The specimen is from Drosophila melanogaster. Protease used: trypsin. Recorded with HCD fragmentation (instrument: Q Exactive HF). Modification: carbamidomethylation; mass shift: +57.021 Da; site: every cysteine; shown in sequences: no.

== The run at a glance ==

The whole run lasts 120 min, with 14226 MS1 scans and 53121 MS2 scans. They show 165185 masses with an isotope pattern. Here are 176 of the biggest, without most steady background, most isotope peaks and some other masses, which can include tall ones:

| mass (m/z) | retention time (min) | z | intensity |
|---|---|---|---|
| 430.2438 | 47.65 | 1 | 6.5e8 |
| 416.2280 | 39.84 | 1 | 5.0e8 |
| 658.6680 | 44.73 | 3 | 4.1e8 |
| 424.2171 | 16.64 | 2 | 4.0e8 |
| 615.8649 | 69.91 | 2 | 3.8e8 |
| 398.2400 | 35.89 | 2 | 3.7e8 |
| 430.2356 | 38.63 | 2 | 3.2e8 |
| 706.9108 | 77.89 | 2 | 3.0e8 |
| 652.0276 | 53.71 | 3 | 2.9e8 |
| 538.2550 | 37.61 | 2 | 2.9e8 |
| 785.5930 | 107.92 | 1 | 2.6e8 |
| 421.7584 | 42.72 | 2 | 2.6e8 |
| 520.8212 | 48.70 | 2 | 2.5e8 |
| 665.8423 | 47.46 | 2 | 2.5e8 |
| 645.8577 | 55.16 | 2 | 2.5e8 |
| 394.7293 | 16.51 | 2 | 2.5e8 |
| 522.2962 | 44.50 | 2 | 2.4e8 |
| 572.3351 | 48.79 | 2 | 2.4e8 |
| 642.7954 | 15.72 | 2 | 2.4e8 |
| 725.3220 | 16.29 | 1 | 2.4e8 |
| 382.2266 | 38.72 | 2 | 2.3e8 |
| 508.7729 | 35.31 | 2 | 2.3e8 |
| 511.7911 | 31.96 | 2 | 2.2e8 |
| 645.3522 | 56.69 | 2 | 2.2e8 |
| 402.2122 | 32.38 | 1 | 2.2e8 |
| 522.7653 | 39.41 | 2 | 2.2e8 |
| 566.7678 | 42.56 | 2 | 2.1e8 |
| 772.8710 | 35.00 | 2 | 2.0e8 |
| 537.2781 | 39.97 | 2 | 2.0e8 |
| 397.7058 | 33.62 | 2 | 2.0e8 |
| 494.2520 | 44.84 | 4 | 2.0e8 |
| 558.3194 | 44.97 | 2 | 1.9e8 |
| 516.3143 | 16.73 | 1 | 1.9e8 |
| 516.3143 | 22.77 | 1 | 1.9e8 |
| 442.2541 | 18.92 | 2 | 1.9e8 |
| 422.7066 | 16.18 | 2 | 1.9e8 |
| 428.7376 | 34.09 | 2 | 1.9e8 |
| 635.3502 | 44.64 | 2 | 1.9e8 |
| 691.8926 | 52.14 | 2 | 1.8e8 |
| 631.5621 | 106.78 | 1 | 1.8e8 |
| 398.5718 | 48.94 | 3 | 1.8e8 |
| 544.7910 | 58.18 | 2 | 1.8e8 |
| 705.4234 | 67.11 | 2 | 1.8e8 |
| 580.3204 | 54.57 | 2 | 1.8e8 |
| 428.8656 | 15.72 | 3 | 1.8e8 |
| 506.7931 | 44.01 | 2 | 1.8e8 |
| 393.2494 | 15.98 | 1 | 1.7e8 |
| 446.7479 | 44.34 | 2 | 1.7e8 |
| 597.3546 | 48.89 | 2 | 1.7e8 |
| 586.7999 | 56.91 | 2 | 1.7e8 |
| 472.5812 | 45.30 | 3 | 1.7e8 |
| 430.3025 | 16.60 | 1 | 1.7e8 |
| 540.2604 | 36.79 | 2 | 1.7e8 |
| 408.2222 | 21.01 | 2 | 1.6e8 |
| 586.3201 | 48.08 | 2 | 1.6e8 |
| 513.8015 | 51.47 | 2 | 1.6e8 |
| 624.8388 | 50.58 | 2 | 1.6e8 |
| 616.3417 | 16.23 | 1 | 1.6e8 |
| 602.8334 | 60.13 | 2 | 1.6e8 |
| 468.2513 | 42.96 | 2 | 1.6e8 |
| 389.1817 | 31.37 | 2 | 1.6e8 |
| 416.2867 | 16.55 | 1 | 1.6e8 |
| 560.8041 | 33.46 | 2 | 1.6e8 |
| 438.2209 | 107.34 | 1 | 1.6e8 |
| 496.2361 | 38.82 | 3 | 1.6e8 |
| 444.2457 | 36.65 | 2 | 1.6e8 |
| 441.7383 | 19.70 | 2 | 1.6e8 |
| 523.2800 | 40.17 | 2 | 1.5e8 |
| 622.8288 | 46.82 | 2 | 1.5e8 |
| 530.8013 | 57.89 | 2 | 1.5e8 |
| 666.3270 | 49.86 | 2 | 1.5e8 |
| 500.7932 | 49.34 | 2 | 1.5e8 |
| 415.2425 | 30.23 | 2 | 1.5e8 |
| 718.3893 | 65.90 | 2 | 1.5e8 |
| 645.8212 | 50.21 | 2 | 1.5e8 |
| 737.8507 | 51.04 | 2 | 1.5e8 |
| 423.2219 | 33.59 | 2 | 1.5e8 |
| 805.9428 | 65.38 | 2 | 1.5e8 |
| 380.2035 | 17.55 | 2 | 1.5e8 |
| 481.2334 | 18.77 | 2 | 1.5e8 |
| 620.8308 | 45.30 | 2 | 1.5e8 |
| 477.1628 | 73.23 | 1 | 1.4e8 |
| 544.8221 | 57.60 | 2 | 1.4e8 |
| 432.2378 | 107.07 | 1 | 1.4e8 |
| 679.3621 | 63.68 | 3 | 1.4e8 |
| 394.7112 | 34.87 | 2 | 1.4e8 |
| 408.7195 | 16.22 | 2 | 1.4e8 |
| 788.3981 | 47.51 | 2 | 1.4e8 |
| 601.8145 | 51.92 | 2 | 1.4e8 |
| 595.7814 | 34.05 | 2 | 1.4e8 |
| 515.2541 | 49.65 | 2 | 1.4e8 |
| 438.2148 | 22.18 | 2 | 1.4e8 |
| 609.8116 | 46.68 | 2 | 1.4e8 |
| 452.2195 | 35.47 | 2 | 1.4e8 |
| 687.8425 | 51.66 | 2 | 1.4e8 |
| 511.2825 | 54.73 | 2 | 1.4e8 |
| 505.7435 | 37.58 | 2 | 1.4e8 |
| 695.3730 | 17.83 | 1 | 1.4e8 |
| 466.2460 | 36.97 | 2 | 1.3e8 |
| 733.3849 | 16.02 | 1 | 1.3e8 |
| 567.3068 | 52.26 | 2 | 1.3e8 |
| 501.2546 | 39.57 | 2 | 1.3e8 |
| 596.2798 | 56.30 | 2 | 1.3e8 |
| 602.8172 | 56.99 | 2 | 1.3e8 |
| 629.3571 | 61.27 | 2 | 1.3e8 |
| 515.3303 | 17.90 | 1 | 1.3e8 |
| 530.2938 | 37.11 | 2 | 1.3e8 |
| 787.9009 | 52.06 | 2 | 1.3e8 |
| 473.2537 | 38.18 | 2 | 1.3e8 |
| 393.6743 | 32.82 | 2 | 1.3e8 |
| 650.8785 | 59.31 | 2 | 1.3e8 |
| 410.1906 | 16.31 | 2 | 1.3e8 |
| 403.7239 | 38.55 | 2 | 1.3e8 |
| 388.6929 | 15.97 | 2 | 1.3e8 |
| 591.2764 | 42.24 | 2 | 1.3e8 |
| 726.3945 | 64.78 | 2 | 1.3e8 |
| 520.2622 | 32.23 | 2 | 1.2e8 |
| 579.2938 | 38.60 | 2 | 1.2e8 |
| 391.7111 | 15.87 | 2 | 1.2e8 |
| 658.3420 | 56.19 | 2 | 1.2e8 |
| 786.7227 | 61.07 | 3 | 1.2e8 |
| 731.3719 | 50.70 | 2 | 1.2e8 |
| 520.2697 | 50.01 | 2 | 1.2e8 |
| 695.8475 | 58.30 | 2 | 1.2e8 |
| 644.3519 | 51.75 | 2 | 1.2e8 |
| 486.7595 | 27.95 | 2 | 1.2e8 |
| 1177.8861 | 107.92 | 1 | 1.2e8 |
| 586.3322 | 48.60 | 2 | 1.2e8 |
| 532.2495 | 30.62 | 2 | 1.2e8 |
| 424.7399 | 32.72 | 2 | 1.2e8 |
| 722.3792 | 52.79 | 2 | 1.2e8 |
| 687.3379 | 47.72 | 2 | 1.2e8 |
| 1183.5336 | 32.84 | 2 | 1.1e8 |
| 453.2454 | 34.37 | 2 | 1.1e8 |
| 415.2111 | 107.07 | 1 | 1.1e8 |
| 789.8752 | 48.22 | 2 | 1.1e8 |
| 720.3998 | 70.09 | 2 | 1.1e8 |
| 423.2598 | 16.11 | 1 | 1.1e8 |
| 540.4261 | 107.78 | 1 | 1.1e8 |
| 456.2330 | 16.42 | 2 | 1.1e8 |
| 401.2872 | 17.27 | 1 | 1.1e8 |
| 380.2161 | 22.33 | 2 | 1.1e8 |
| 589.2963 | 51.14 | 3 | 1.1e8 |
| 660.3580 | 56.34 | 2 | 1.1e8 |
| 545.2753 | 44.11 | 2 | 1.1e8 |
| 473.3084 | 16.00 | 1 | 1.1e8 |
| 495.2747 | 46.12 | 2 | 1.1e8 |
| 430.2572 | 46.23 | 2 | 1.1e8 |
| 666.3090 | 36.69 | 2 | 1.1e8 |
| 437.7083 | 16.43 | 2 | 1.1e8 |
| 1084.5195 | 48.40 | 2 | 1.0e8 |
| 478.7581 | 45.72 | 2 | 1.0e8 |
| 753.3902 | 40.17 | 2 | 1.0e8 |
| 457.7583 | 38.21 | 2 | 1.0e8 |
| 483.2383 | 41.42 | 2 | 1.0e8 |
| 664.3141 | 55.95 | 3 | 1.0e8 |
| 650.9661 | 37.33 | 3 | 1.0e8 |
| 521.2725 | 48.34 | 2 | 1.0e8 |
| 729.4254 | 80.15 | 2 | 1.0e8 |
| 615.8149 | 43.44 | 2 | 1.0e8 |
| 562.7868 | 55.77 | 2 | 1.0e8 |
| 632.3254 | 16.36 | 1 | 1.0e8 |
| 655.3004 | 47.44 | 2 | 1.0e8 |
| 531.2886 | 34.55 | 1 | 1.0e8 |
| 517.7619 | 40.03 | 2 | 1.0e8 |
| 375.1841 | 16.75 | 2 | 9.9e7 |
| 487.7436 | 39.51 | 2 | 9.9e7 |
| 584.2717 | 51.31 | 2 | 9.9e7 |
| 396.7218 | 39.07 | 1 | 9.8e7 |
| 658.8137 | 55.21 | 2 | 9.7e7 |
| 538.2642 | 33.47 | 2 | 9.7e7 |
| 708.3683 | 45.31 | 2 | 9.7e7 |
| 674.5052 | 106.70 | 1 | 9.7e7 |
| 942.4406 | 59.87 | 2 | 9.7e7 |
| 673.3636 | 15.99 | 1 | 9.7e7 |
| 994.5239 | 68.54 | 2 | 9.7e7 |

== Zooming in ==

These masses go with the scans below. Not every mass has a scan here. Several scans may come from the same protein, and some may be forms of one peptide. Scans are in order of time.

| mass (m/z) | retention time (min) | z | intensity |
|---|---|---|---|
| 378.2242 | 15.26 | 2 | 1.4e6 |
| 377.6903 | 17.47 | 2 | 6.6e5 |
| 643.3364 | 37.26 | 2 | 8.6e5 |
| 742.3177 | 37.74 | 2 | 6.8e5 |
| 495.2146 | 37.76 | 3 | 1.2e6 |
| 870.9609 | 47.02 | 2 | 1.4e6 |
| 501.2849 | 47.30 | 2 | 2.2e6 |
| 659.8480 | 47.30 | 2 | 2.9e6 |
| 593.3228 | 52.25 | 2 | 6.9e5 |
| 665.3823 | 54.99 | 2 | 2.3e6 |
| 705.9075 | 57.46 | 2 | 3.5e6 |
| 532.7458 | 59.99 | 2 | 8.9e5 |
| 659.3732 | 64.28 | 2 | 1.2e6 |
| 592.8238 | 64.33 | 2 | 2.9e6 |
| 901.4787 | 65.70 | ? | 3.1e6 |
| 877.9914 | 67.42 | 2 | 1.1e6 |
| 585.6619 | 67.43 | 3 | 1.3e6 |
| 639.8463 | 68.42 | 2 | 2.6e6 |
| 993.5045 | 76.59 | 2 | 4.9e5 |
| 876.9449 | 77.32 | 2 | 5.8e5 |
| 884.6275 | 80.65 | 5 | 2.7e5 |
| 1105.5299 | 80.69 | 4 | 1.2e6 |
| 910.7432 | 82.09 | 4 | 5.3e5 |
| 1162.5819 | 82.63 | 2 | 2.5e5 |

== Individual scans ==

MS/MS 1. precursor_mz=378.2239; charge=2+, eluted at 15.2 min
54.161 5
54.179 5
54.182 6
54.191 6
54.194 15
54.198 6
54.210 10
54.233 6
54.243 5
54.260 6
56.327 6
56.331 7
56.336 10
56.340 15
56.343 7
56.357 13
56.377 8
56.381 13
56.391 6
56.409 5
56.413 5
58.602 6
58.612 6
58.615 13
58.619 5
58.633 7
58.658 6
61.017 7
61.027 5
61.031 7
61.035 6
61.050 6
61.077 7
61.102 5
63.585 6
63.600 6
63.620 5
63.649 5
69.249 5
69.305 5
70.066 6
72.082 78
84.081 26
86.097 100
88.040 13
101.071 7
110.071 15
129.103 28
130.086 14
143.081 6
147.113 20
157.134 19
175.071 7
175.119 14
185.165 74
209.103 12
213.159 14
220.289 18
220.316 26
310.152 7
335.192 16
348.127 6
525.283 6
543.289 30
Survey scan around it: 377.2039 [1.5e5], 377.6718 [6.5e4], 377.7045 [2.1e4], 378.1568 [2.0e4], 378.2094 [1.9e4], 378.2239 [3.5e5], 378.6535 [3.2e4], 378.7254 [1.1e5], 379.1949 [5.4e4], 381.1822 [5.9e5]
Fragment ions: 147.113 is y(1) +K, 335.192 is y(3) +TS, 543.289 is y(5) +AH, 213.159 is b(2) +VI, 129.103 is y(1)-H2O, 130.086 is y(1)-NH3, 525.283 is y(5)-H2O, 185.165 is a(2), 209.103 is internal AH, 310.152 is internal AHT, 72.082 is imm(V), 84.081 is imm(K-NH3), 86.097 is imm(L/I), 110.071 is imm(H)
Rank 1: VIAHTSK
Confidence: 60%

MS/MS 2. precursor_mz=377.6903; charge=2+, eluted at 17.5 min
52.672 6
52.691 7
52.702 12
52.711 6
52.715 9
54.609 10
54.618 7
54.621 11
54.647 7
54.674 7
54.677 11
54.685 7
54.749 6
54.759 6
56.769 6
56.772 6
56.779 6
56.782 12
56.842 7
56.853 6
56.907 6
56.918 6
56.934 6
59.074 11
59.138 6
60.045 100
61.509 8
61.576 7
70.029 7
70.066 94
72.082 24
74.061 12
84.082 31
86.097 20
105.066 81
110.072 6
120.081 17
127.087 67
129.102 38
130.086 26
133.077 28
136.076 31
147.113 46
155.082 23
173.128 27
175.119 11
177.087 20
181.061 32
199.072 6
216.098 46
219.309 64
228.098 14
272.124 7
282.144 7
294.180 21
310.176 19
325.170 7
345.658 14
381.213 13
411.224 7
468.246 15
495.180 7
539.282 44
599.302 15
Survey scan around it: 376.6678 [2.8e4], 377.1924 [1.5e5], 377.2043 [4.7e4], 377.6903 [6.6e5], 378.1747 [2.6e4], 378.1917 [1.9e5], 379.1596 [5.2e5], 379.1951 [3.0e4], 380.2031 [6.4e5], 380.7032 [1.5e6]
Fragment ions: 147.113 is y(1) +K, 294.180 is y(2) +F, 381.213 is y(3) +S, 468.246 is y(4) +S, 539.282 is y(5) +A, 216.098 is b(2) +SQ, 129.102 is y(1)-H2O, 130.086 is y(1)-NH3, 325.170 is y(6)-H2O++, 199.072 is b(2)-NH3, 60.045 is a(1), 84.082 is imm(K-NH3), 120.081 is imm(F)
Rank 1: SQASSFK
Confidence: 99%

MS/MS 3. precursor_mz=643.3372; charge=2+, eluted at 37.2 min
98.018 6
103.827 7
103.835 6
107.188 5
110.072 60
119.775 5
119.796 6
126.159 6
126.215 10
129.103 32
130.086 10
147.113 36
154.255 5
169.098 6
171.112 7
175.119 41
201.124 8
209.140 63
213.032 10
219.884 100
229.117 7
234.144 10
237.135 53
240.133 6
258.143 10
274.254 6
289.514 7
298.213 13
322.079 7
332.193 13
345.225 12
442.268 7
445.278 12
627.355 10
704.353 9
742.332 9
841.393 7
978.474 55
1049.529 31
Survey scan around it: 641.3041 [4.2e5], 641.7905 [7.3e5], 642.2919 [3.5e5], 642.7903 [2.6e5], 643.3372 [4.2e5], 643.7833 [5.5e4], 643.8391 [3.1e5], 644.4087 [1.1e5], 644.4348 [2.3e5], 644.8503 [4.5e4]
Fragment ions: 147.113 is y(1) +K, 332.193 is y(3) +GQ, 445.278 is y(4) +L, 1049.529 is y(9), 237.135 is b(2) +HV, 742.332 is b(6), 841.393 is b(7) +V, 129.103 is y(1)-H2O, 130.086 is y(1)-NH3, 258.143 is y(2)-NH3, 209.140 is a(2), 171.112 is internal LG, 110.072 is imm(H)
Rank 1: HVNNYNVLGQK
Confidence: 99%

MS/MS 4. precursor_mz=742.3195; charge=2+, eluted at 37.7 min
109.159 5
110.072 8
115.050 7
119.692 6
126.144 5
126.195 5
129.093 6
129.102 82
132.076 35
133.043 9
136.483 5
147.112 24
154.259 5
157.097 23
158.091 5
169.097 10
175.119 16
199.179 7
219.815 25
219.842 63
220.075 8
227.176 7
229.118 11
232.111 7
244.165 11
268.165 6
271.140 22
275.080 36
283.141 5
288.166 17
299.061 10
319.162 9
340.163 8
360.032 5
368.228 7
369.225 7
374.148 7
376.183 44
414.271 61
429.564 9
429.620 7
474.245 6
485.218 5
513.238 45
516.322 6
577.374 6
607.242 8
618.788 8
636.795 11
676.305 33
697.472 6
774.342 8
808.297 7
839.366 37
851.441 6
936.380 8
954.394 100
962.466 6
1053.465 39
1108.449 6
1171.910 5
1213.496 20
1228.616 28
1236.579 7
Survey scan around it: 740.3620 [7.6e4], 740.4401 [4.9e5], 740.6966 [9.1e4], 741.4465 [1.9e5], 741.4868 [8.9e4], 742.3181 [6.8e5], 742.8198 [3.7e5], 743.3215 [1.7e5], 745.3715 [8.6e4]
Fragment ions: 147.112 is y(1) +K, 319.162 is y(3) +GD, 376.183 is y(4) +G, 513.238 is y(5) +H, 676.305 is y(6) +Y, 839.366 is y(7) +Y, 954.394 is y(8) +D, 1053.465 is y(9) +V, 1213.496 is y(10) +C, 607.242 is y(10)++, 157.097 is b(2) +GV, 271.140 is b(3) +N, 1108.449 is b(9), 936.380 is y(8)-H2O, 129.102 is a(2), 115.050 is internal GG, 275.080 is internal NC, 374.148 is internal VNC, 110.072 is imm(H), 133.043 is imm(C(cam))
Rank 1: GVNCVDYYHGGDK
Confidence: 99%

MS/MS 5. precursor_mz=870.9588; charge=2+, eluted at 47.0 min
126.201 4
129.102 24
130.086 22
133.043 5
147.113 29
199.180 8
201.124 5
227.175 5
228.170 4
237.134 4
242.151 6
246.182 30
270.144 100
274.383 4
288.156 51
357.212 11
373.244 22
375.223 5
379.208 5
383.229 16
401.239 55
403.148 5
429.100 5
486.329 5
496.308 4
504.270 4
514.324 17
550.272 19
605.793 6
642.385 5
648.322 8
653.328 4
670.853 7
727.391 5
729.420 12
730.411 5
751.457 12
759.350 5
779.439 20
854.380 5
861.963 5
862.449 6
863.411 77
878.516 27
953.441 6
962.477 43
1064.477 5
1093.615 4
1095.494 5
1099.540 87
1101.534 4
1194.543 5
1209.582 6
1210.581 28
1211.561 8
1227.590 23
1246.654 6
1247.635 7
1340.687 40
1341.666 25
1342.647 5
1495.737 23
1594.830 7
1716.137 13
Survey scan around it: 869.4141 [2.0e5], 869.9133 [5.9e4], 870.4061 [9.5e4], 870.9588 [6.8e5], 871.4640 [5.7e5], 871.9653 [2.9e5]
Fragment ions: 147.113 is y(1) +K, 246.182 is y(2) +V, 375.223 is y(3) +E, 504.270 is y(4) +E, 648.322 is y(6) +GS, 863.411 is y(8) +SQ, 962.477 is y(9) +V, 1099.540 is y(10) +H, 550.272 is y(10)++, 1227.590 is y(11) +Q, 1340.687 is y(12) +L, 670.853 is y(12)++, 727.391 is y(13)++ +I, 288.156 is b(3) +SSL, 401.239 is b(4) +I, 514.324 is b(5) +L, 642.385 is b(6) +Q, 779.439 is b(7) +H, 878.516 is b(8) +V, 1093.615 is b(10) +SQ, 1495.737 is b(14), 1594.830 is b(15) +V, 129.102 is y(1)-H2O, 130.086 is y(1)-NH3, 228.170 is y(2)-H2O, 357.212 is y(3)-H2O, 759.350 is y(7)-NH3, 1209.582 is y(11)-H2O, 1210.581 is y(11)-NH3, 605.793 is y(11)-NH3++, 270.144 is b(3)-H2O, 383.229 is b(4)-H2O, 496.308 is b(5)-H2O, 373.244 is a(4), 486.329 is a(5), 861.963 is precursor-H2O++, 862.449 is precursor-NH3++, 199.180 is internal LI-CO, 201.124 is internal SL, 227.175 is internal LI, 237.134 is internal HV, 242.151 is internal LQ, 379.208 is internal LQH, 403.148 is internal GSEE
Rank 1: SSLILQHVSQGSEEVK
Confidence: 99%

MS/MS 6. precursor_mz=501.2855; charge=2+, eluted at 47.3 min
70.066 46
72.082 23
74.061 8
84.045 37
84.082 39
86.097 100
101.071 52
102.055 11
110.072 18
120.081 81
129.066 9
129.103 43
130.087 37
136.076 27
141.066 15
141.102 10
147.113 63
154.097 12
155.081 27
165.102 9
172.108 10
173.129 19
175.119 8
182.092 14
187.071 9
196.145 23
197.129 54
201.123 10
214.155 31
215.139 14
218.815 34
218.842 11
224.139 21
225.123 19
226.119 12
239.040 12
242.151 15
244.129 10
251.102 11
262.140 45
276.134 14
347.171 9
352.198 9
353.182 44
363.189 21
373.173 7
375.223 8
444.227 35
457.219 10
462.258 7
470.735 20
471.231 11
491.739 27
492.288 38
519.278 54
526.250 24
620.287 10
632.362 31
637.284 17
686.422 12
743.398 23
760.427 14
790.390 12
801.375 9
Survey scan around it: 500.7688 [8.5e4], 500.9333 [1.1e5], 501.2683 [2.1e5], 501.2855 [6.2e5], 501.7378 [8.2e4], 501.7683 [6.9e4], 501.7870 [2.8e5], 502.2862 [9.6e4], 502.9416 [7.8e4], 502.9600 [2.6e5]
Fragment ions: 147.113 is y(1) +K, 262.140 is y(2) +D, 375.223 is y(3) +L, 462.258 is y(4) +S, 519.278 is y(5) +G, 632.362 is y(6) +L, 760.427 is y(7) +Q, 242.151 is b(2) +QL, 129.103 is y(1)-H2O, 130.087 is y(1)-NH3, 244.129 is y(2)-H2O, 743.398 is y(7)-NH3, 224.139 is b(2)-H2O, 225.123 is b(2)-NH3, 352.198 is b(3)-H2O, 353.182 is b(3)-NH3, 101.071 is a(1), 214.155 is a(2), 492.288 is precursor-H2O++, 173.129 is internal SL-CO, 201.123 is internal SL, 373.173 is internal GSLD, 84.045 is imm(Q-NH3), 84.082 is imm(K-NH3), 86.097 is imm(L/I)
Rank 1: QLQLGSLDK
Confidence: 99%

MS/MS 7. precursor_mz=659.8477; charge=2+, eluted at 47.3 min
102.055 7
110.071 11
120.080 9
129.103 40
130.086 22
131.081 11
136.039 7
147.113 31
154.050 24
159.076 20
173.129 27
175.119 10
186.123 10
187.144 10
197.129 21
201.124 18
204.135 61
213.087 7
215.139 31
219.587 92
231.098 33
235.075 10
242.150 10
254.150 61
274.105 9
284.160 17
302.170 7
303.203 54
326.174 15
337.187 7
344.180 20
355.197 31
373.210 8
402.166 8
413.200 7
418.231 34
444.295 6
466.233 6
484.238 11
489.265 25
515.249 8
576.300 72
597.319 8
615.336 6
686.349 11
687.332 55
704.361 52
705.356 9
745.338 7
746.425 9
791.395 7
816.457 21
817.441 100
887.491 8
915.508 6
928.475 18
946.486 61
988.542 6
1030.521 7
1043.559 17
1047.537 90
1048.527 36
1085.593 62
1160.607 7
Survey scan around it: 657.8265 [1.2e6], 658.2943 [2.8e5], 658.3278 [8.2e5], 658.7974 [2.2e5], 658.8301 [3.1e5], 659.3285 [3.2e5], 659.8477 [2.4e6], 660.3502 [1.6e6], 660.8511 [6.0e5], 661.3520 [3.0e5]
Fragment ions: 147.113 is y(1) +K, 204.135 is y(2) +G, 303.203 is y(3) +V, 418.231 is y(4) +D, 489.265 is y(5) +A, 576.300 is y(6) +S, 704.361 is y(7) +Q, 817.441 is y(8) +L, 946.486 is y(9) +E, 1047.537 is y(10) +T, 1160.607 is y(11) +L, 159.076 is b(2) +AS, 373.210 is b(4) +LT, 615.336 is b(6) +EL, 129.103 is y(1)-H2O, 130.086 is y(1)-NH3, 186.123 is y(2)-H2O, 686.349 is y(7)-H2O, 687.332 is y(7)-NH3, 928.475 is y(9)-H2O, 254.150 is b(3)-H2O, 355.197 is b(4)-H2O, 484.238 is b(5)-H2O, 597.319 is b(6)-H2O, 131.081 is a(2), 173.129 is internal SL-CO, 187.144 is internal LT-CO, 197.129 is internal LT-H2O, 201.124 is internal SL, 213.087 is internal TE-H2O, 215.139 is internal LT, 231.098 is internal TE, 242.150 is internal LQ, 274.105 is internal SAD, 284.160 is internal SLT-H2O, 302.170 is internal SLT, 326.174 is internal LTE-H2O, 344.180 is internal LTE, 402.166 is internal QSAD, 102.055 is imm(E)
Rank 1: ASLTELQSADVGK
Confidence: 99%
Looks chimeric with: SM[+15.9949]PTASAVDLVGR [z=2] - 175.119 is y(1), 235.075 is b(2), 444.295 is y(4), 816.457 is y(8), 887.491 is y(9), 988.542 is y(10), 1085.593 is y(11)

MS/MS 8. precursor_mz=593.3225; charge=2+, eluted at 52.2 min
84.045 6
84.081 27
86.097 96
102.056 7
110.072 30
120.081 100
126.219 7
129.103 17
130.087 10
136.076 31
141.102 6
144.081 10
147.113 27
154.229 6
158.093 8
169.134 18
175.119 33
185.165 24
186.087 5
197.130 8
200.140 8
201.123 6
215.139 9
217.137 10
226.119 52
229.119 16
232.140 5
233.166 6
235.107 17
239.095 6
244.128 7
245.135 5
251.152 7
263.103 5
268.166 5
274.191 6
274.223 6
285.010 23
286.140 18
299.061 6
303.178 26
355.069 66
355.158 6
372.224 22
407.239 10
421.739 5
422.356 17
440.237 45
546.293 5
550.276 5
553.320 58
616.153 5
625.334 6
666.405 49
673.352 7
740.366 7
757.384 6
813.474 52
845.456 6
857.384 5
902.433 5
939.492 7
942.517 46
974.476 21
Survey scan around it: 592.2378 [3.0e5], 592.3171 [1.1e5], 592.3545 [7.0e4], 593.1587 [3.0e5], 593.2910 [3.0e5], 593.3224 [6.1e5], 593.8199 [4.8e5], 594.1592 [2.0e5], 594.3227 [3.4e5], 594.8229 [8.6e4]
Fragment ions: 175.119 is y(1) +R, 232.140 is y(2) +G, 303.178 is y(3) +A, 440.237 is y(4) +H, 553.320 is y(5) +L, 666.405 is y(6) +L, 813.474 is y(7) +F, 407.239 is y(7)++, 942.517 is y(8) +E, 244.128 is b(3) +GSV, 158.093 is y(1)-NH3, 226.119 is b(3)-H2O, 355.158 is b(4)-H2O, 201.123 is internal VE-CO, 229.119 is internal VE, 251.152 is internal LH, 84.045 is imm(E-H2O), 86.097 is imm(L/I), 102.056 is imm(E), 110.072 is imm(H), 120.081 is imm(F)
Rank 1: GSVEFLLHAGR
Confidence: 99%

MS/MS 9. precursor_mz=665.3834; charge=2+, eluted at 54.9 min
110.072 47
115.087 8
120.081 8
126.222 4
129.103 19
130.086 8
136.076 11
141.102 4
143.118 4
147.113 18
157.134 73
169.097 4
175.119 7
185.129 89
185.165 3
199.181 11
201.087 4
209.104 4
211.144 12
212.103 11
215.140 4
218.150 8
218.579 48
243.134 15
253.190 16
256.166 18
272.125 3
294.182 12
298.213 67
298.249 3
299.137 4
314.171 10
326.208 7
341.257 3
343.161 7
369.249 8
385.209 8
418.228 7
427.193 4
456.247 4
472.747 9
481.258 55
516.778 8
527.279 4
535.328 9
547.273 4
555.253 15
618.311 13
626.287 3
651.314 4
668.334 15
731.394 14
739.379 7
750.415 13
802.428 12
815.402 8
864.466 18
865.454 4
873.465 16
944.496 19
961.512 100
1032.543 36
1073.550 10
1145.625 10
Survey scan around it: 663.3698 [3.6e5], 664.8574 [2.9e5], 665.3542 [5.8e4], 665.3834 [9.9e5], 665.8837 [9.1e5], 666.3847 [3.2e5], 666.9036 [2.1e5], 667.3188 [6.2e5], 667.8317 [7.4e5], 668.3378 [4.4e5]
Fragment ions: 147.113 is y(1) +K, 294.182 is y(2) +F, 535.328 is y(4) +QI, 750.415 is y(6) +SQ, 864.466 is y(7) +N, 961.512 is y(8) +P, 481.258 is y(8)++, 1032.543 is y(9) +A, 516.778 is y(9)++, 1145.625 is y(10) +I, 185.129 is b(2) +AL, 298.213 is b(3) +I, 369.249 is b(4) +A, 129.103 is y(1)-H2O, 130.086 is y(1)-NH3, 472.747 is y(8)-NH3++, 157.134 is a(2), 341.257 is a(4), 141.102 is internal AP-CO, 169.097 is internal AP, 212.103 is internal PN, 299.137 is internal PNS, 427.193 is internal PNSQ, 555.253 is internal PNSQQ, 668.334 is internal PNSQQI, 120.081 is imm(F)
Rank 1: ALIAPNSQQIFK
Confidence: 99%

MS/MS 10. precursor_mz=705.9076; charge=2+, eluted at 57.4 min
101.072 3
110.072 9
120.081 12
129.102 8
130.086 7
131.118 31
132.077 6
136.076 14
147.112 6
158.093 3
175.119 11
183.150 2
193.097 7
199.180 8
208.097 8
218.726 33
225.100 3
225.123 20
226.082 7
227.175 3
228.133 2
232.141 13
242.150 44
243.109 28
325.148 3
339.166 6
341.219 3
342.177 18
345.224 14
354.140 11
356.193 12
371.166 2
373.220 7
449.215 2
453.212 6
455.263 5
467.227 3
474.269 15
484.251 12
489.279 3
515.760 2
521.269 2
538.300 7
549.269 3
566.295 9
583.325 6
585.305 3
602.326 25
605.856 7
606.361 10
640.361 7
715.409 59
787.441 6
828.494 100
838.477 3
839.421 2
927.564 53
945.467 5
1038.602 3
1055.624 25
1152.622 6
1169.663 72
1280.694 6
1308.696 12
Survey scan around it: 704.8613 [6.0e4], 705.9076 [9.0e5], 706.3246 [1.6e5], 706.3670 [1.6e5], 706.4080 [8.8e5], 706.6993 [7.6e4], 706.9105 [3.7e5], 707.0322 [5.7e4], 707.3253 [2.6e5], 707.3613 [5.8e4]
Fragment ions: 175.119 is y(1) +R, 232.141 is y(2) +G, 345.224 is y(3) +L, 474.269 is y(4) +E, 602.326 is y(5) +Q, 715.409 is y(6) +L, 828.494 is y(7) +I, 927.564 is y(8) +V, 1055.624 is y(9) +Q, 1169.663 is y(10) +N, 242.150 is b(2) +LQ, 356.193 is b(3) +N, 484.251 is b(4) +Q, 583.325 is b(5) +V, 158.093 is y(1)-NH3, 585.305 is y(5)-NH3, 1038.602 is y(9)-NH3, 1280.694 is y(11)-NH3, 640.361 is y(11)-H2O++, 225.123 is b(2)-NH3, 339.166 is b(3)-NH3, 467.227 is b(4)-NH3, 566.295 is b(5)-NH3, 199.180 is internal IL-CO, 227.175 is internal IL, 228.133 is internal QV, 243.109 is internal QN, 341.219 is internal QVI, 342.177 is internal NQV, 371.166 is internal QNQ, 455.263 is internal NQVI, 101.072 is imm(Q)
Rank 1: LQNQVILQELGR
Confidence: 99%

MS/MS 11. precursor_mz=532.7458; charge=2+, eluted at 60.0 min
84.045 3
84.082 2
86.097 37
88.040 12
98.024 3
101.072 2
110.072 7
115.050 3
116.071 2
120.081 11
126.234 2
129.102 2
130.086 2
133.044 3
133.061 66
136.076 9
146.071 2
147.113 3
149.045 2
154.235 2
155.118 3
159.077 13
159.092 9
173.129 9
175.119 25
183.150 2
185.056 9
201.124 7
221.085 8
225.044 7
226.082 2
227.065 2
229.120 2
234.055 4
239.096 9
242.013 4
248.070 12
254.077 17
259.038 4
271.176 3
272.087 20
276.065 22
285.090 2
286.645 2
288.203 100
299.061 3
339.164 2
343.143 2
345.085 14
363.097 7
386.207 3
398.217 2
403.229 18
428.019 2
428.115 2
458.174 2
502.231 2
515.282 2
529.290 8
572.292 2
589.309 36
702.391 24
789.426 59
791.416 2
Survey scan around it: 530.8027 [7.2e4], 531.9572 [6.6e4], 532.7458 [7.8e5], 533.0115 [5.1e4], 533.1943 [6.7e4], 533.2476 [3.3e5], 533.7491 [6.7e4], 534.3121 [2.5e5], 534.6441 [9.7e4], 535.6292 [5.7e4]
Fragment ions: 175.119 is y(1) +R, 288.203 is y(2) +L, 403.229 is y(3) +D, 589.309 is y(4) +W, 702.391 is y(5) +L, 789.426 is y(6) +S, 276.065 is b(2) +DC, 363.097 is b(3) +S, 271.176 is y(2)-NH3, 386.207 is y(3)-NH3, 286.645 is y(4)-NH3++, 345.085 is b(3)-H2O, 458.174 is b(4)-H2O, 88.040 is a(1), 248.070 is a(2), 173.129 is internal SL-CO, 201.124 is internal SL, 229.120 is internal DL, 502.231 is internal SLWD, 86.097 is imm(L/I), 133.044 is imm(C(cam)), 159.092 is imm(W)
Rank 1: DCSLWDLR
Confidence: 99%

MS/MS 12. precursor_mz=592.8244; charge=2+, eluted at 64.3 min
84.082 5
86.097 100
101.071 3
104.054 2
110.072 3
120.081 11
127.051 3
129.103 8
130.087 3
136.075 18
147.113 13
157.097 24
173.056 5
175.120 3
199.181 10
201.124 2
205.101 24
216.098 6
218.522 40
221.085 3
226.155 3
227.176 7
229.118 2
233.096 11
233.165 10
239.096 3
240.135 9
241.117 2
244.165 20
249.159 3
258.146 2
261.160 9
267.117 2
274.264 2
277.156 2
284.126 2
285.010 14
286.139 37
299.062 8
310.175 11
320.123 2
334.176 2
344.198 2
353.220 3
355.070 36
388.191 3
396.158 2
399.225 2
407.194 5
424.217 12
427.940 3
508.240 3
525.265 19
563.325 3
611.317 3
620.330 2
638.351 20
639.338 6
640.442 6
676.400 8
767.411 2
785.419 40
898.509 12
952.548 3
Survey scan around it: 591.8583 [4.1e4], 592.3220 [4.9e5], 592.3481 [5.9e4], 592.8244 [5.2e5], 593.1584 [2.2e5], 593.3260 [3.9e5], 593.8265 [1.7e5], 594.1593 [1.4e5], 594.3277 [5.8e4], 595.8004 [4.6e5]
Fragment ions: 147.113 is y(1) +K, 310.175 is y(2) +Y, 424.217 is y(3) +N, 525.265 is y(4) +T, 638.351 is y(5) +L, 785.419 is y(6) +F, 898.509 is y(7) +L, 173.056 is b(2) +GD, 286.139 is b(3) +L, 399.225 is b(4) +L, 129.103 is y(1)-H2O, 130.087 is y(1)-NH3, 407.194 is y(3)-NH3, 508.240 is y(4)-NH3, 767.411 is y(6)-H2O, 258.146 is a(3), 199.181 is internal LL-CO, 201.124 is internal DL-CO, 216.098 is internal TN, 227.176 is internal LL, 229.118 is internal DL, 233.165 is internal LF-CO, 261.160 is internal LF, 84.082 is imm(K-NH3), 86.097 is imm(L/I), 120.081 is imm(F), 136.075 is imm(Y)
Rank 1: GDLLFLTNYK via the M+1 peak
Confidence: 90%
Close rivals: TMYLLGYVPK - 5%

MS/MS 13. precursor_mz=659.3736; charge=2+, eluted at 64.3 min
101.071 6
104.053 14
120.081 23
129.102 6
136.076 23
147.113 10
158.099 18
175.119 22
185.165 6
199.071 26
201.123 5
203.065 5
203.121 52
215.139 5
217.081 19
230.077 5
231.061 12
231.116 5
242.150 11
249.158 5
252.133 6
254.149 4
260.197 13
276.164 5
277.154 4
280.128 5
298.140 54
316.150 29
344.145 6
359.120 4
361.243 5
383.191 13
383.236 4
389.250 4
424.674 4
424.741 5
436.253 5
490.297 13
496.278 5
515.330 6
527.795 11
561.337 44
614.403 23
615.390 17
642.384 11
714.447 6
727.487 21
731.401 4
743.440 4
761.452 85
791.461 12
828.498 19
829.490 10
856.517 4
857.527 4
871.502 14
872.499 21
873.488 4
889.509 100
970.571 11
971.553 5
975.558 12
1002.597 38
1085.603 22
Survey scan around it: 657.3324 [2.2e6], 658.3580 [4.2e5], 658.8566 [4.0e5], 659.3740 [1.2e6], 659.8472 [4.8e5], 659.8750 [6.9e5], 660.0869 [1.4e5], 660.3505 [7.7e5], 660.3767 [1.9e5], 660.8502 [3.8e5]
Fragment ions: 175.119 is y(1) +R, 276.164 is y(2) +T, 389.250 is y(3) +L, 490.297 is y(4) +T, 561.337 is y(5) +A, 761.452 is y(7) +TV, 889.509 is y(8) +Q, 1002.597 is y(9) +I, 217.081 is b(2) +ES, 316.150 is b(3) +V, 743.440 is y(7)-H2O, 871.502 is y(8)-H2O, 436.253 is y(8)-H2O++, 199.071 is b(2)-H2O, 298.140 is b(3)-H2O, 201.123 is internal TV, 215.139 is internal TL, 242.150 is internal IQ, 101.071 is imm(Q)
Rank 1: ESVIQTVATLTR
Confidence: 99%
Looks chimeric with: DDLFNVNAGIIK [z=2] - 147.113 is y(1), 231.061 is b(2), 260.197 is y(2), 344.145 is b(3), 714.447 is y(7), 828.498 is y(8), 975.558 is y(9)

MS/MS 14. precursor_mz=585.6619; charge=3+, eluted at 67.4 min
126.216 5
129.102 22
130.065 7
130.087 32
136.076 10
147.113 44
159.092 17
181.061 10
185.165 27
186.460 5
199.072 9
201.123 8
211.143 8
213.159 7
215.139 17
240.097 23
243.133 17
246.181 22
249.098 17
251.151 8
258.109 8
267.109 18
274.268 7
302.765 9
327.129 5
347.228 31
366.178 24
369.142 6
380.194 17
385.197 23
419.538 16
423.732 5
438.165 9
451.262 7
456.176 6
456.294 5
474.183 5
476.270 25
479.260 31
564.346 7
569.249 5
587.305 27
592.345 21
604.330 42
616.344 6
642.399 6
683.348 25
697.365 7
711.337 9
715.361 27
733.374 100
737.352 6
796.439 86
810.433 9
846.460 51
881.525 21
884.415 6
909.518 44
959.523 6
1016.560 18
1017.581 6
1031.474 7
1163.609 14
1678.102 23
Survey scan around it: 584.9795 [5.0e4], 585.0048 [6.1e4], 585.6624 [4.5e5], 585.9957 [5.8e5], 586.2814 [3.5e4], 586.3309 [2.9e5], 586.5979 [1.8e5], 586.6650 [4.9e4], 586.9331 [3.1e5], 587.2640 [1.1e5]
Fragment ions: 147.113 is y(1) +K, 347.228 is y(3) +SI, 476.270 is y(4) +E, 604.330 is y(5) +Q, 733.374 is y(6) +E, 846.460 is y(7) +L, 423.732 is y(7)++, 1016.560 is y(9) +GL, 213.159 is b(2) +IV, 479.260 is b(4) +EH, 592.345 is b(5) +L, 796.439 is b(7) +FG, 909.518 is b(8) +L, 129.102 is y(1)-H2O, 130.087 is y(1)-NH3, 587.305 is y(5)-NH3, 715.361 is y(6)-H2O, 185.165 is a(2), 564.346 is a(5), 881.525 is a(8), 201.123 is internal SI, 215.139 is internal LE-CO, 240.097 is internal EQ-H2O, 243.133 is internal LE, 249.098 is internal EH-H2O, 251.151 is internal HL, 258.109 is internal EQ, 267.109 is internal EH, 366.178 is internal VEH, 380.194 is internal EHL, 474.183 is internal EQES
Rank 1: IVEHLFGLLEQESIK
Confidence: 99%

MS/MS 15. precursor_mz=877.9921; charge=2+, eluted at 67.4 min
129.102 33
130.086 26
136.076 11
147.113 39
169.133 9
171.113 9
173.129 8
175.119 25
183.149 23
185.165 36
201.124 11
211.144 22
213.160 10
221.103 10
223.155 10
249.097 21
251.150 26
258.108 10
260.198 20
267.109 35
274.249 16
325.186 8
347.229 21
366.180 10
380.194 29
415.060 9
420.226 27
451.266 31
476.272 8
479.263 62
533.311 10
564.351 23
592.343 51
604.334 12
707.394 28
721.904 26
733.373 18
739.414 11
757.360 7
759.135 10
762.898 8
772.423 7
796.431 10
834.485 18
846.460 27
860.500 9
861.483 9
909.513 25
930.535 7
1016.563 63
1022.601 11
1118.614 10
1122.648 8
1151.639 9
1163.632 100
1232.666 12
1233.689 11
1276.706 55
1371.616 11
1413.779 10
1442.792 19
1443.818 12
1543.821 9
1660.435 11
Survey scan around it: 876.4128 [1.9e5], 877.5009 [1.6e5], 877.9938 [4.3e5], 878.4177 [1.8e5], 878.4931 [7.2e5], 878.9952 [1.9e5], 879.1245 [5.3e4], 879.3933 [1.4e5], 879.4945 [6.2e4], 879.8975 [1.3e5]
Same neutral mass as scan 14, at another charge and at about the same time. Shared peaks include that scan's b(8), y(1), y(3), y(4), y(5), y(6), y(7) and y(9).
Fragment ions: 147.113 is y(1) +K, 260.198 is y(2) +I, 347.229 is y(3) +S, 476.272 is y(4) +E, 604.334 is y(5) +Q, 733.373 is y(6) +E, 846.460 is y(7) +L, 1016.563 is y(9) +GL, 1163.632 is y(10) +F, 1276.706 is y(11) +L, 1413.779 is y(12) +H, 707.394 is y(12)++, 213.160 is b(2) +IV, 479.263 is b(4) +EH, 592.343 is b(5) +L, 739.414 is b(6) +F, 796.431 is b(7) +G, 909.513 is b(8) +L, 1022.601 is b(9) +L, 1151.639 is b(10) +E, 129.102 is y(1)-H2O, 130.086 is y(1)-NH3, 762.898 is y(13)-H2O++, 185.165 is a(2), 451.266 is a(4), 564.351 is a(5), 171.113 is internal GL, 173.129 is internal SI-CO, 201.124 is internal SI, 223.155 is internal HL-CO, 249.097 is internal EH-H2O, 251.150 is internal HL, 258.108 is internal EQ, 267.109 is internal EH, 366.180 is internal VEH, 380.194 is internal EHL
Rank 1: IVEHLFGLLEQESIK
Confidence: 99%

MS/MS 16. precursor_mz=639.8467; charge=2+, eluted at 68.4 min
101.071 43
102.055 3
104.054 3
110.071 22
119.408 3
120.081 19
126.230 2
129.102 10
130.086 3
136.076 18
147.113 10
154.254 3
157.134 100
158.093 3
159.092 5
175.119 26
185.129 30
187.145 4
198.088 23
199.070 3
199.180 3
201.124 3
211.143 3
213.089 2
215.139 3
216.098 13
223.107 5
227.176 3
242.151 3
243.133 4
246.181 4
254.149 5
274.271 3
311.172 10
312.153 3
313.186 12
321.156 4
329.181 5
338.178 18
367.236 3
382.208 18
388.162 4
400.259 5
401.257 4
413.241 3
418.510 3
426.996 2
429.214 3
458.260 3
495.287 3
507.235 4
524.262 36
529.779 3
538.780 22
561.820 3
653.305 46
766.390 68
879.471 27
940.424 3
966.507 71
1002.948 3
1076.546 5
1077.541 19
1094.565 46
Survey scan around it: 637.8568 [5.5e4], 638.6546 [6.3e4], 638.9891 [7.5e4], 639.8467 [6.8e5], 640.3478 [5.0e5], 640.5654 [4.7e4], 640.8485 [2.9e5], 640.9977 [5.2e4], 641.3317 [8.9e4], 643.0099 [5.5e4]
Fragment ions: 175.119 is y(1) +R, 338.178 is y(2) +Y, 524.262 is y(3) +W, 653.305 is y(4) +E, 766.390 is y(5) +L, 879.471 is y(6) +L, 966.507 is y(7) +S, 1094.565 is y(8) +Q, 185.129 is b(2) +AI, 313.186 is b(3) +Q, 158.093 is y(1)-NH3, 321.156 is y(2)-NH3, 507.235 is y(3)-NH3, 1076.546 is y(8)-H2O, 1077.541 is y(8)-NH3, 538.780 is y(8)-H2O++, 382.208 is b(4)-H2O, 495.287 is b(5)-H2O, 157.134 is a(2), 198.088 is internal QS-H2O, 199.180 is internal LL-CO, 201.124 is internal SL, 215.139 is internal LE-CO, 216.098 is internal QS, 227.176 is internal LL, 242.151 is internal IQ, 243.133 is internal LE, 311.172 is internal IQS-H2O, 329.181 is internal IQS, 429.214 is internal LEW, 101.071 is imm(Q), 102.055 is imm(E), 136.076 is imm(Y), 159.092 is imm(W)
Rank 1: AIQSLLEWYR
Confidence: 99%

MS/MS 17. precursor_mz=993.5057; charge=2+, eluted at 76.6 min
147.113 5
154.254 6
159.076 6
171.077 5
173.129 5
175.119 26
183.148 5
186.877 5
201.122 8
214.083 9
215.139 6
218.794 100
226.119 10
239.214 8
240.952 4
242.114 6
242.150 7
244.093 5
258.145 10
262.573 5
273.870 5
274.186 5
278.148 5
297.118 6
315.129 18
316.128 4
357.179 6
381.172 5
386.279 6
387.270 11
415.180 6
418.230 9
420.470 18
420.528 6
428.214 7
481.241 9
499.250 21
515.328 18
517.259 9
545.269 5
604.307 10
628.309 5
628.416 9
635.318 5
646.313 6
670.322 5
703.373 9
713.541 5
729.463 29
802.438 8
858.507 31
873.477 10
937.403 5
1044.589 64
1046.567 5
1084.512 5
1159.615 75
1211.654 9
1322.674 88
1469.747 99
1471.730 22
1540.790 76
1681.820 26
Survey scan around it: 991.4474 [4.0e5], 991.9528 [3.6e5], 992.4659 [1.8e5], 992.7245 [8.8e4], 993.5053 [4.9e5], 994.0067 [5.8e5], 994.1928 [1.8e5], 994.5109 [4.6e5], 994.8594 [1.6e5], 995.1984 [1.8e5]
Fragment ions: 175.119 is y(1) +R, 274.186 is y(2) +V, 387.270 is y(3) +L, 515.328 is y(4) +Q, 628.416 is y(5) +L, 729.463 is y(6) +T, 858.507 is y(7) +E, 1044.589 is y(8) +W, 1159.615 is y(9) +D, 1322.674 is y(10) +Y, 1469.747 is y(11) +F, 1540.790 is y(12) +A, 517.259 is b(6), 171.077 is b(2)-H2O, 315.129 is b(4)-H2O, 428.214 is b(5)-H2O, 499.250 is b(6)-H2O, 646.313 is b(7)-H2O, 215.139 is internal TL, 242.150 is internal LQ, 258.145 is internal SGL, 316.128 is internal WE
Rank 1: TSSGLAFYDWETLQLVR
Confidence: 99%

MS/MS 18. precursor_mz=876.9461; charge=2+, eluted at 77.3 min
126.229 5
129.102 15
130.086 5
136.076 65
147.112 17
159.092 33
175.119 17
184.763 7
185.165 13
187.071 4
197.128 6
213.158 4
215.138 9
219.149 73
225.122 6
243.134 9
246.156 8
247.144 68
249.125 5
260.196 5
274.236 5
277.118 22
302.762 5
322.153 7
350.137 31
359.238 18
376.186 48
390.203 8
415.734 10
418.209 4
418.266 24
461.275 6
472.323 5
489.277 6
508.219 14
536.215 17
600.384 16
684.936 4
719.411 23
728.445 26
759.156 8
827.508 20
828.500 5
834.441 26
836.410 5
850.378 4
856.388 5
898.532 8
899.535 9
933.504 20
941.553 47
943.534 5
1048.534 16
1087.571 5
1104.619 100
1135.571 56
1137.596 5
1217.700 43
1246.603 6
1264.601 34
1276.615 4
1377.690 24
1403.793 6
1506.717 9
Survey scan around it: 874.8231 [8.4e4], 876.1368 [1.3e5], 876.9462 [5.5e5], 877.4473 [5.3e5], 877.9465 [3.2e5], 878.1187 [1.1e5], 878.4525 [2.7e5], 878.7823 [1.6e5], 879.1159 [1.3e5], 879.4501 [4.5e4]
Fragment ions: 147.112 is y(1) +K, 260.196 is y(2) +I, 418.266 is y(4) +SA, 719.411 is y(7) +GMI, 834.441 is y(8) +D, 933.504 is y(9) +V, 1048.534 is y(10) +D, 1135.571 is y(11) +S, 1264.601 is y(12) +E, 1377.690 is y(13) +L, 1506.717 is y(14) +E, 247.144 is b(2) +VF, 376.186 is b(3) +E, 489.277 is b(4) +L, 129.102 is y(1)-H2O, 130.086 is y(1)-NH3, 1246.603 is y(12)-H2O, 219.149 is a(2), 461.275 is a(4), 215.138 is internal EL-CO, 225.122 is internal EL-H2O, 243.134 is internal EL, 249.125 is internal FE-CO, 277.118 is internal FE, 390.203 is internal FEL
Rank 1: VFELESDVDGMISAIK
Confidence: 90%

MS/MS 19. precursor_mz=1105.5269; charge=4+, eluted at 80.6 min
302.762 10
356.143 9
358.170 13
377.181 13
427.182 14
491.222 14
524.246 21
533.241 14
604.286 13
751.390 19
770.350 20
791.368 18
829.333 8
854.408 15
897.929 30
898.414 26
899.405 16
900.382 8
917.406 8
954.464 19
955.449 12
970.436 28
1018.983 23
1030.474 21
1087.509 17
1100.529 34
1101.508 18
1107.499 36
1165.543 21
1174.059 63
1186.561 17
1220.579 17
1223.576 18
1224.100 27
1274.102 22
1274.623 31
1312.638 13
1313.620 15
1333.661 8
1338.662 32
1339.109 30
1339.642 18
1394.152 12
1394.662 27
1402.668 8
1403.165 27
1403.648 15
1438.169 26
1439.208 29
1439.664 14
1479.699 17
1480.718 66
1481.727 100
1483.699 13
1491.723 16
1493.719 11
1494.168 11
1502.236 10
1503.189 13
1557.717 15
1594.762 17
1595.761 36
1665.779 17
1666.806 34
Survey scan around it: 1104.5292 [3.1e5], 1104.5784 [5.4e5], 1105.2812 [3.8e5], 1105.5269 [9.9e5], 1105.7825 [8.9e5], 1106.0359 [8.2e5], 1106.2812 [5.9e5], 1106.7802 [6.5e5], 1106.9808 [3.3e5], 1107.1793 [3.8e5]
Fragment ions: 770.350 is y(6), 899.405 is y(7) +E, 970.436 is y(8) +A, 1107.499 is y(9) +H, 1220.579 is y(10) +L, 1333.661 is y(11) +L, 1491.723 is y(13) +GT, 854.408 is y(15)++ +SE, 897.929 is y(16)++ +S, 954.464 is y(17)++ +L, 1018.983 is y(18)++ +E, 1100.529 is y(19)++ +Y, 1174.059 is y(20)++ +F, 1223.576 is y(21)++ +V, 1274.102 is y(22)++ +T, 1402.668 is y(24)++ +QE, 1438.169 is y(25)++ +A, 1502.236 is y(26)++ +Q, 377.181 is b(3) +VNY, 491.222 is b(4) +N, 917.406 is b(8), 1030.474 is b(9) +L, 1087.509 is b(10) +G, 1186.561 is b(11) +V, 1165.543 is y(20)-NH3++, 1394.152 is y(24)-NH3++, 1493.719 is y(26)-NH3++, 1557.717 is y(27)-NH3++, 829.333 is b(7)-NH3, 900.382 is b(8)-NH3, 356.143 is internal PEE, 358.170 is internal TQQ, 427.182 is internal PEEA, 1394.662 is y(24)-NH3++ iso1, 1403.165 is y(24)++ iso1
Rank 1: VNYNPEEALGVTQQAQETVFYELSSEGTLLHAESQENHR via the M+1 peak
Confidence: 95%

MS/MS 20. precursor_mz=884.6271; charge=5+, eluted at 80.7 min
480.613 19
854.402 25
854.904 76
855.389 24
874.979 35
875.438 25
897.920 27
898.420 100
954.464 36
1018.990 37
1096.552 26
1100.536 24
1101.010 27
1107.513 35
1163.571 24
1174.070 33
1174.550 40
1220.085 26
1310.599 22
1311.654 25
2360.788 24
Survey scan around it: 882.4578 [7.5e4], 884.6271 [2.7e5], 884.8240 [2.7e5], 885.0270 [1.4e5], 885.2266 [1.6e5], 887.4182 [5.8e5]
Fragment ions: 1107.513 is y(9), 854.402 is y(15)++, 897.920 is y(16)++ +S, 954.464 is y(17)++ +L, 1018.990 is y(18)++ +E, 1100.536 is y(19)++ +Y, 1174.070 is y(20)++ +F, 854.904 is y(15)++ iso1, 898.420 is y(16)++ iso1
Rank 1: VNYNPEEALGVTQQAQETVFYELSSEGTLLHAESQENHR via the M+1 peak
Confidence: 50%

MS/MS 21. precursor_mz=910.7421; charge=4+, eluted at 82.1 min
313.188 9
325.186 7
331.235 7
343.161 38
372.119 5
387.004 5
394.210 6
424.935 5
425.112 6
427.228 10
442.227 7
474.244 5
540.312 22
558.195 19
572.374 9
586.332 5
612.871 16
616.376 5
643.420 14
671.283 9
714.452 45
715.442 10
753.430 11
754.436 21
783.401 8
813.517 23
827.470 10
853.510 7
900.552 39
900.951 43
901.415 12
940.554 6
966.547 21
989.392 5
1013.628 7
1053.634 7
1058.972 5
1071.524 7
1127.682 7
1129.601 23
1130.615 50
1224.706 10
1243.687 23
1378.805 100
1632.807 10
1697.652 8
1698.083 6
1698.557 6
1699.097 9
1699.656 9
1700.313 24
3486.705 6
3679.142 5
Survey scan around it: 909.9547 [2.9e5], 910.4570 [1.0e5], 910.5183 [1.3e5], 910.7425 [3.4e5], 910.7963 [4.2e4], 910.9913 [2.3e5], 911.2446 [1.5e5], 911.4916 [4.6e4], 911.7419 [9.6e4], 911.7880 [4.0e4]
Fragment ions: 331.235 is y(3) +ALK, 572.374 is y(5) +LQ, 643.420 is y(6) +A, 714.452 is y(7) +A, 813.517 is y(8) +V, 900.552 is y(9) +S, 1013.628 is y(10) +L, 1127.682 is y(11) +N, 612.871 is y(12)++ +P, 313.188 is b(3) +ALQ, 427.228 is b(4) +N, 540.312 is b(5) +L, 783.401 is b(7) +QD, 325.186 is internal PNL
Rank 1: ALQNLQDPATIEALLEHAQTGEAPNLSVAALQALK via the M+1 peak
Confidence: 90%

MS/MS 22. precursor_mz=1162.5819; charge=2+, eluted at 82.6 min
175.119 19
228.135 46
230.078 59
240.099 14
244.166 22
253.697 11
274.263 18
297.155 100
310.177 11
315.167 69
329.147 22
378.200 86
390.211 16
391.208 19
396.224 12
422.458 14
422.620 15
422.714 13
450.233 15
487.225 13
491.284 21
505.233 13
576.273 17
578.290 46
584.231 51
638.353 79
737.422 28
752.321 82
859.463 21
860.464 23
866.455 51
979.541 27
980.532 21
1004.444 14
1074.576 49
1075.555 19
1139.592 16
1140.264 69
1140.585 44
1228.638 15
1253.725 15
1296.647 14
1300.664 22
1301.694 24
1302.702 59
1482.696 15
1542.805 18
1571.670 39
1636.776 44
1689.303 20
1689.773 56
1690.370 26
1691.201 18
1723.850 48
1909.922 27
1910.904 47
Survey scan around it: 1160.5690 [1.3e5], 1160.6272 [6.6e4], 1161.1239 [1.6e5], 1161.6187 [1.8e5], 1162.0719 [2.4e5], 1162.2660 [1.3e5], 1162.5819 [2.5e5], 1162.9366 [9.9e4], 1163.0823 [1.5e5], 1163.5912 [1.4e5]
Fragment ions: 378.200 is y(4), 491.284 is y(5) +I, 638.353 is y(6) +F, 737.422 is y(7) +V, 979.541 is y(9) +LE, 1723.850 is y(16), 1909.922 is y(17) +W, 228.135 is b(2) +IN, 315.167 is b(3) +S, 297.155 is b(3)-H2O, 396.224 is b(4)-H2O
Rank 1: INSVWSGDEDQLLEVFISGSK via the M+1 peak
Confidence: 99%

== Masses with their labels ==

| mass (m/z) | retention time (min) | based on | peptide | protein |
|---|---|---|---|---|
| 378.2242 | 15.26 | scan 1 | VIAHTSK (uncertain) | Mtp, if the peptide is right |
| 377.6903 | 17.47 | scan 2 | SQASSFK | Mtp |
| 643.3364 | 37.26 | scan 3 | HVNNYNVLGQK | Mtp |
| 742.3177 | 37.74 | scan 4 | GVNCVDYYHGGDK | beta'COP |
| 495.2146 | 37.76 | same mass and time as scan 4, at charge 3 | GVNCVDYYHGGDK | beta'COP |
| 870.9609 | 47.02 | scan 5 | SSLILQHVSQGSEEVK | Mtp |
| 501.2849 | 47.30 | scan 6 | QLQLGSLDK | Mtp |
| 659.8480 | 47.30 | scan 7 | ASLTELQSADVGK | Mtp |
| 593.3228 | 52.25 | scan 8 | GSVEFLLHAGR | Mtp |
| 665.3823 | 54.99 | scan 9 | ALIAPNSQQIFK | Mtp |
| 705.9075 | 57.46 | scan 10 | LQNQVILQELGR | Mtp |
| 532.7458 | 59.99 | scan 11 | DCSLWDLR | Mtp |
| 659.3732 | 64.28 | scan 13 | ESVIQTVATLTR | Mtp |
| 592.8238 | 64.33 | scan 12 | GDLLFLTNYK via the M+1 peak | twr |
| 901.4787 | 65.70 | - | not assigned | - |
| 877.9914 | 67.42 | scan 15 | IVEHLFGLLEQESIK | Mtp |
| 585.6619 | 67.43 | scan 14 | IVEHLFGLLEQESIK | Mtp |
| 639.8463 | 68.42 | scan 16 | AIQSLLEWYR | Mtp |
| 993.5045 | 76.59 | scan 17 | TSSGLAFYDWETLQLVR | beta'COP |
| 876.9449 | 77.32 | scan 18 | VFELESDVDGMISAIK | Mtp |
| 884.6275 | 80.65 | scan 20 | VNYNPEEALGVTQQAQETVFYELSSEGTLLHAESQENHR via the M+1 peak (uncertain) | Mtp, if the peptide is right |
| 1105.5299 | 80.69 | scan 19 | VNYNPEEALGVTQQAQETVFYELSSEGTLLHAESQENHR via the M+1 peak | Mtp |
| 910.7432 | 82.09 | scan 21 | ALQNLQDPATIEALLEHAQTGEAPNLSVAALQALK via the M+1 peak | Mtp |
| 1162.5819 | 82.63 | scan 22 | INSVWSGDEDQLLEVFISGSK via the M+1 peak | Mtp |

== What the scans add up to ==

- Scans 2, 3, 5, 6, 7, 8, 9, 10, 11, 13, 14, 15, 16, 18, 19, 21 and 22: 16 peptides of Microsomal triacylglycerol transfer protein (Mtp, Q9VIH3). These scans cover residues 28-51, 68-88, 175-221, 236-286, 296-308, 395-409, 416-427, 460-494, 589-599 and 633-650 of its 886 residues. Scans 1 and 20 may belong here too.
- Scans 4 and 17: 2 peptides of Coatomer subunit beta' (beta'COP, O62621). These scans cover residues 187-199 and 445-461 of its 914 residues.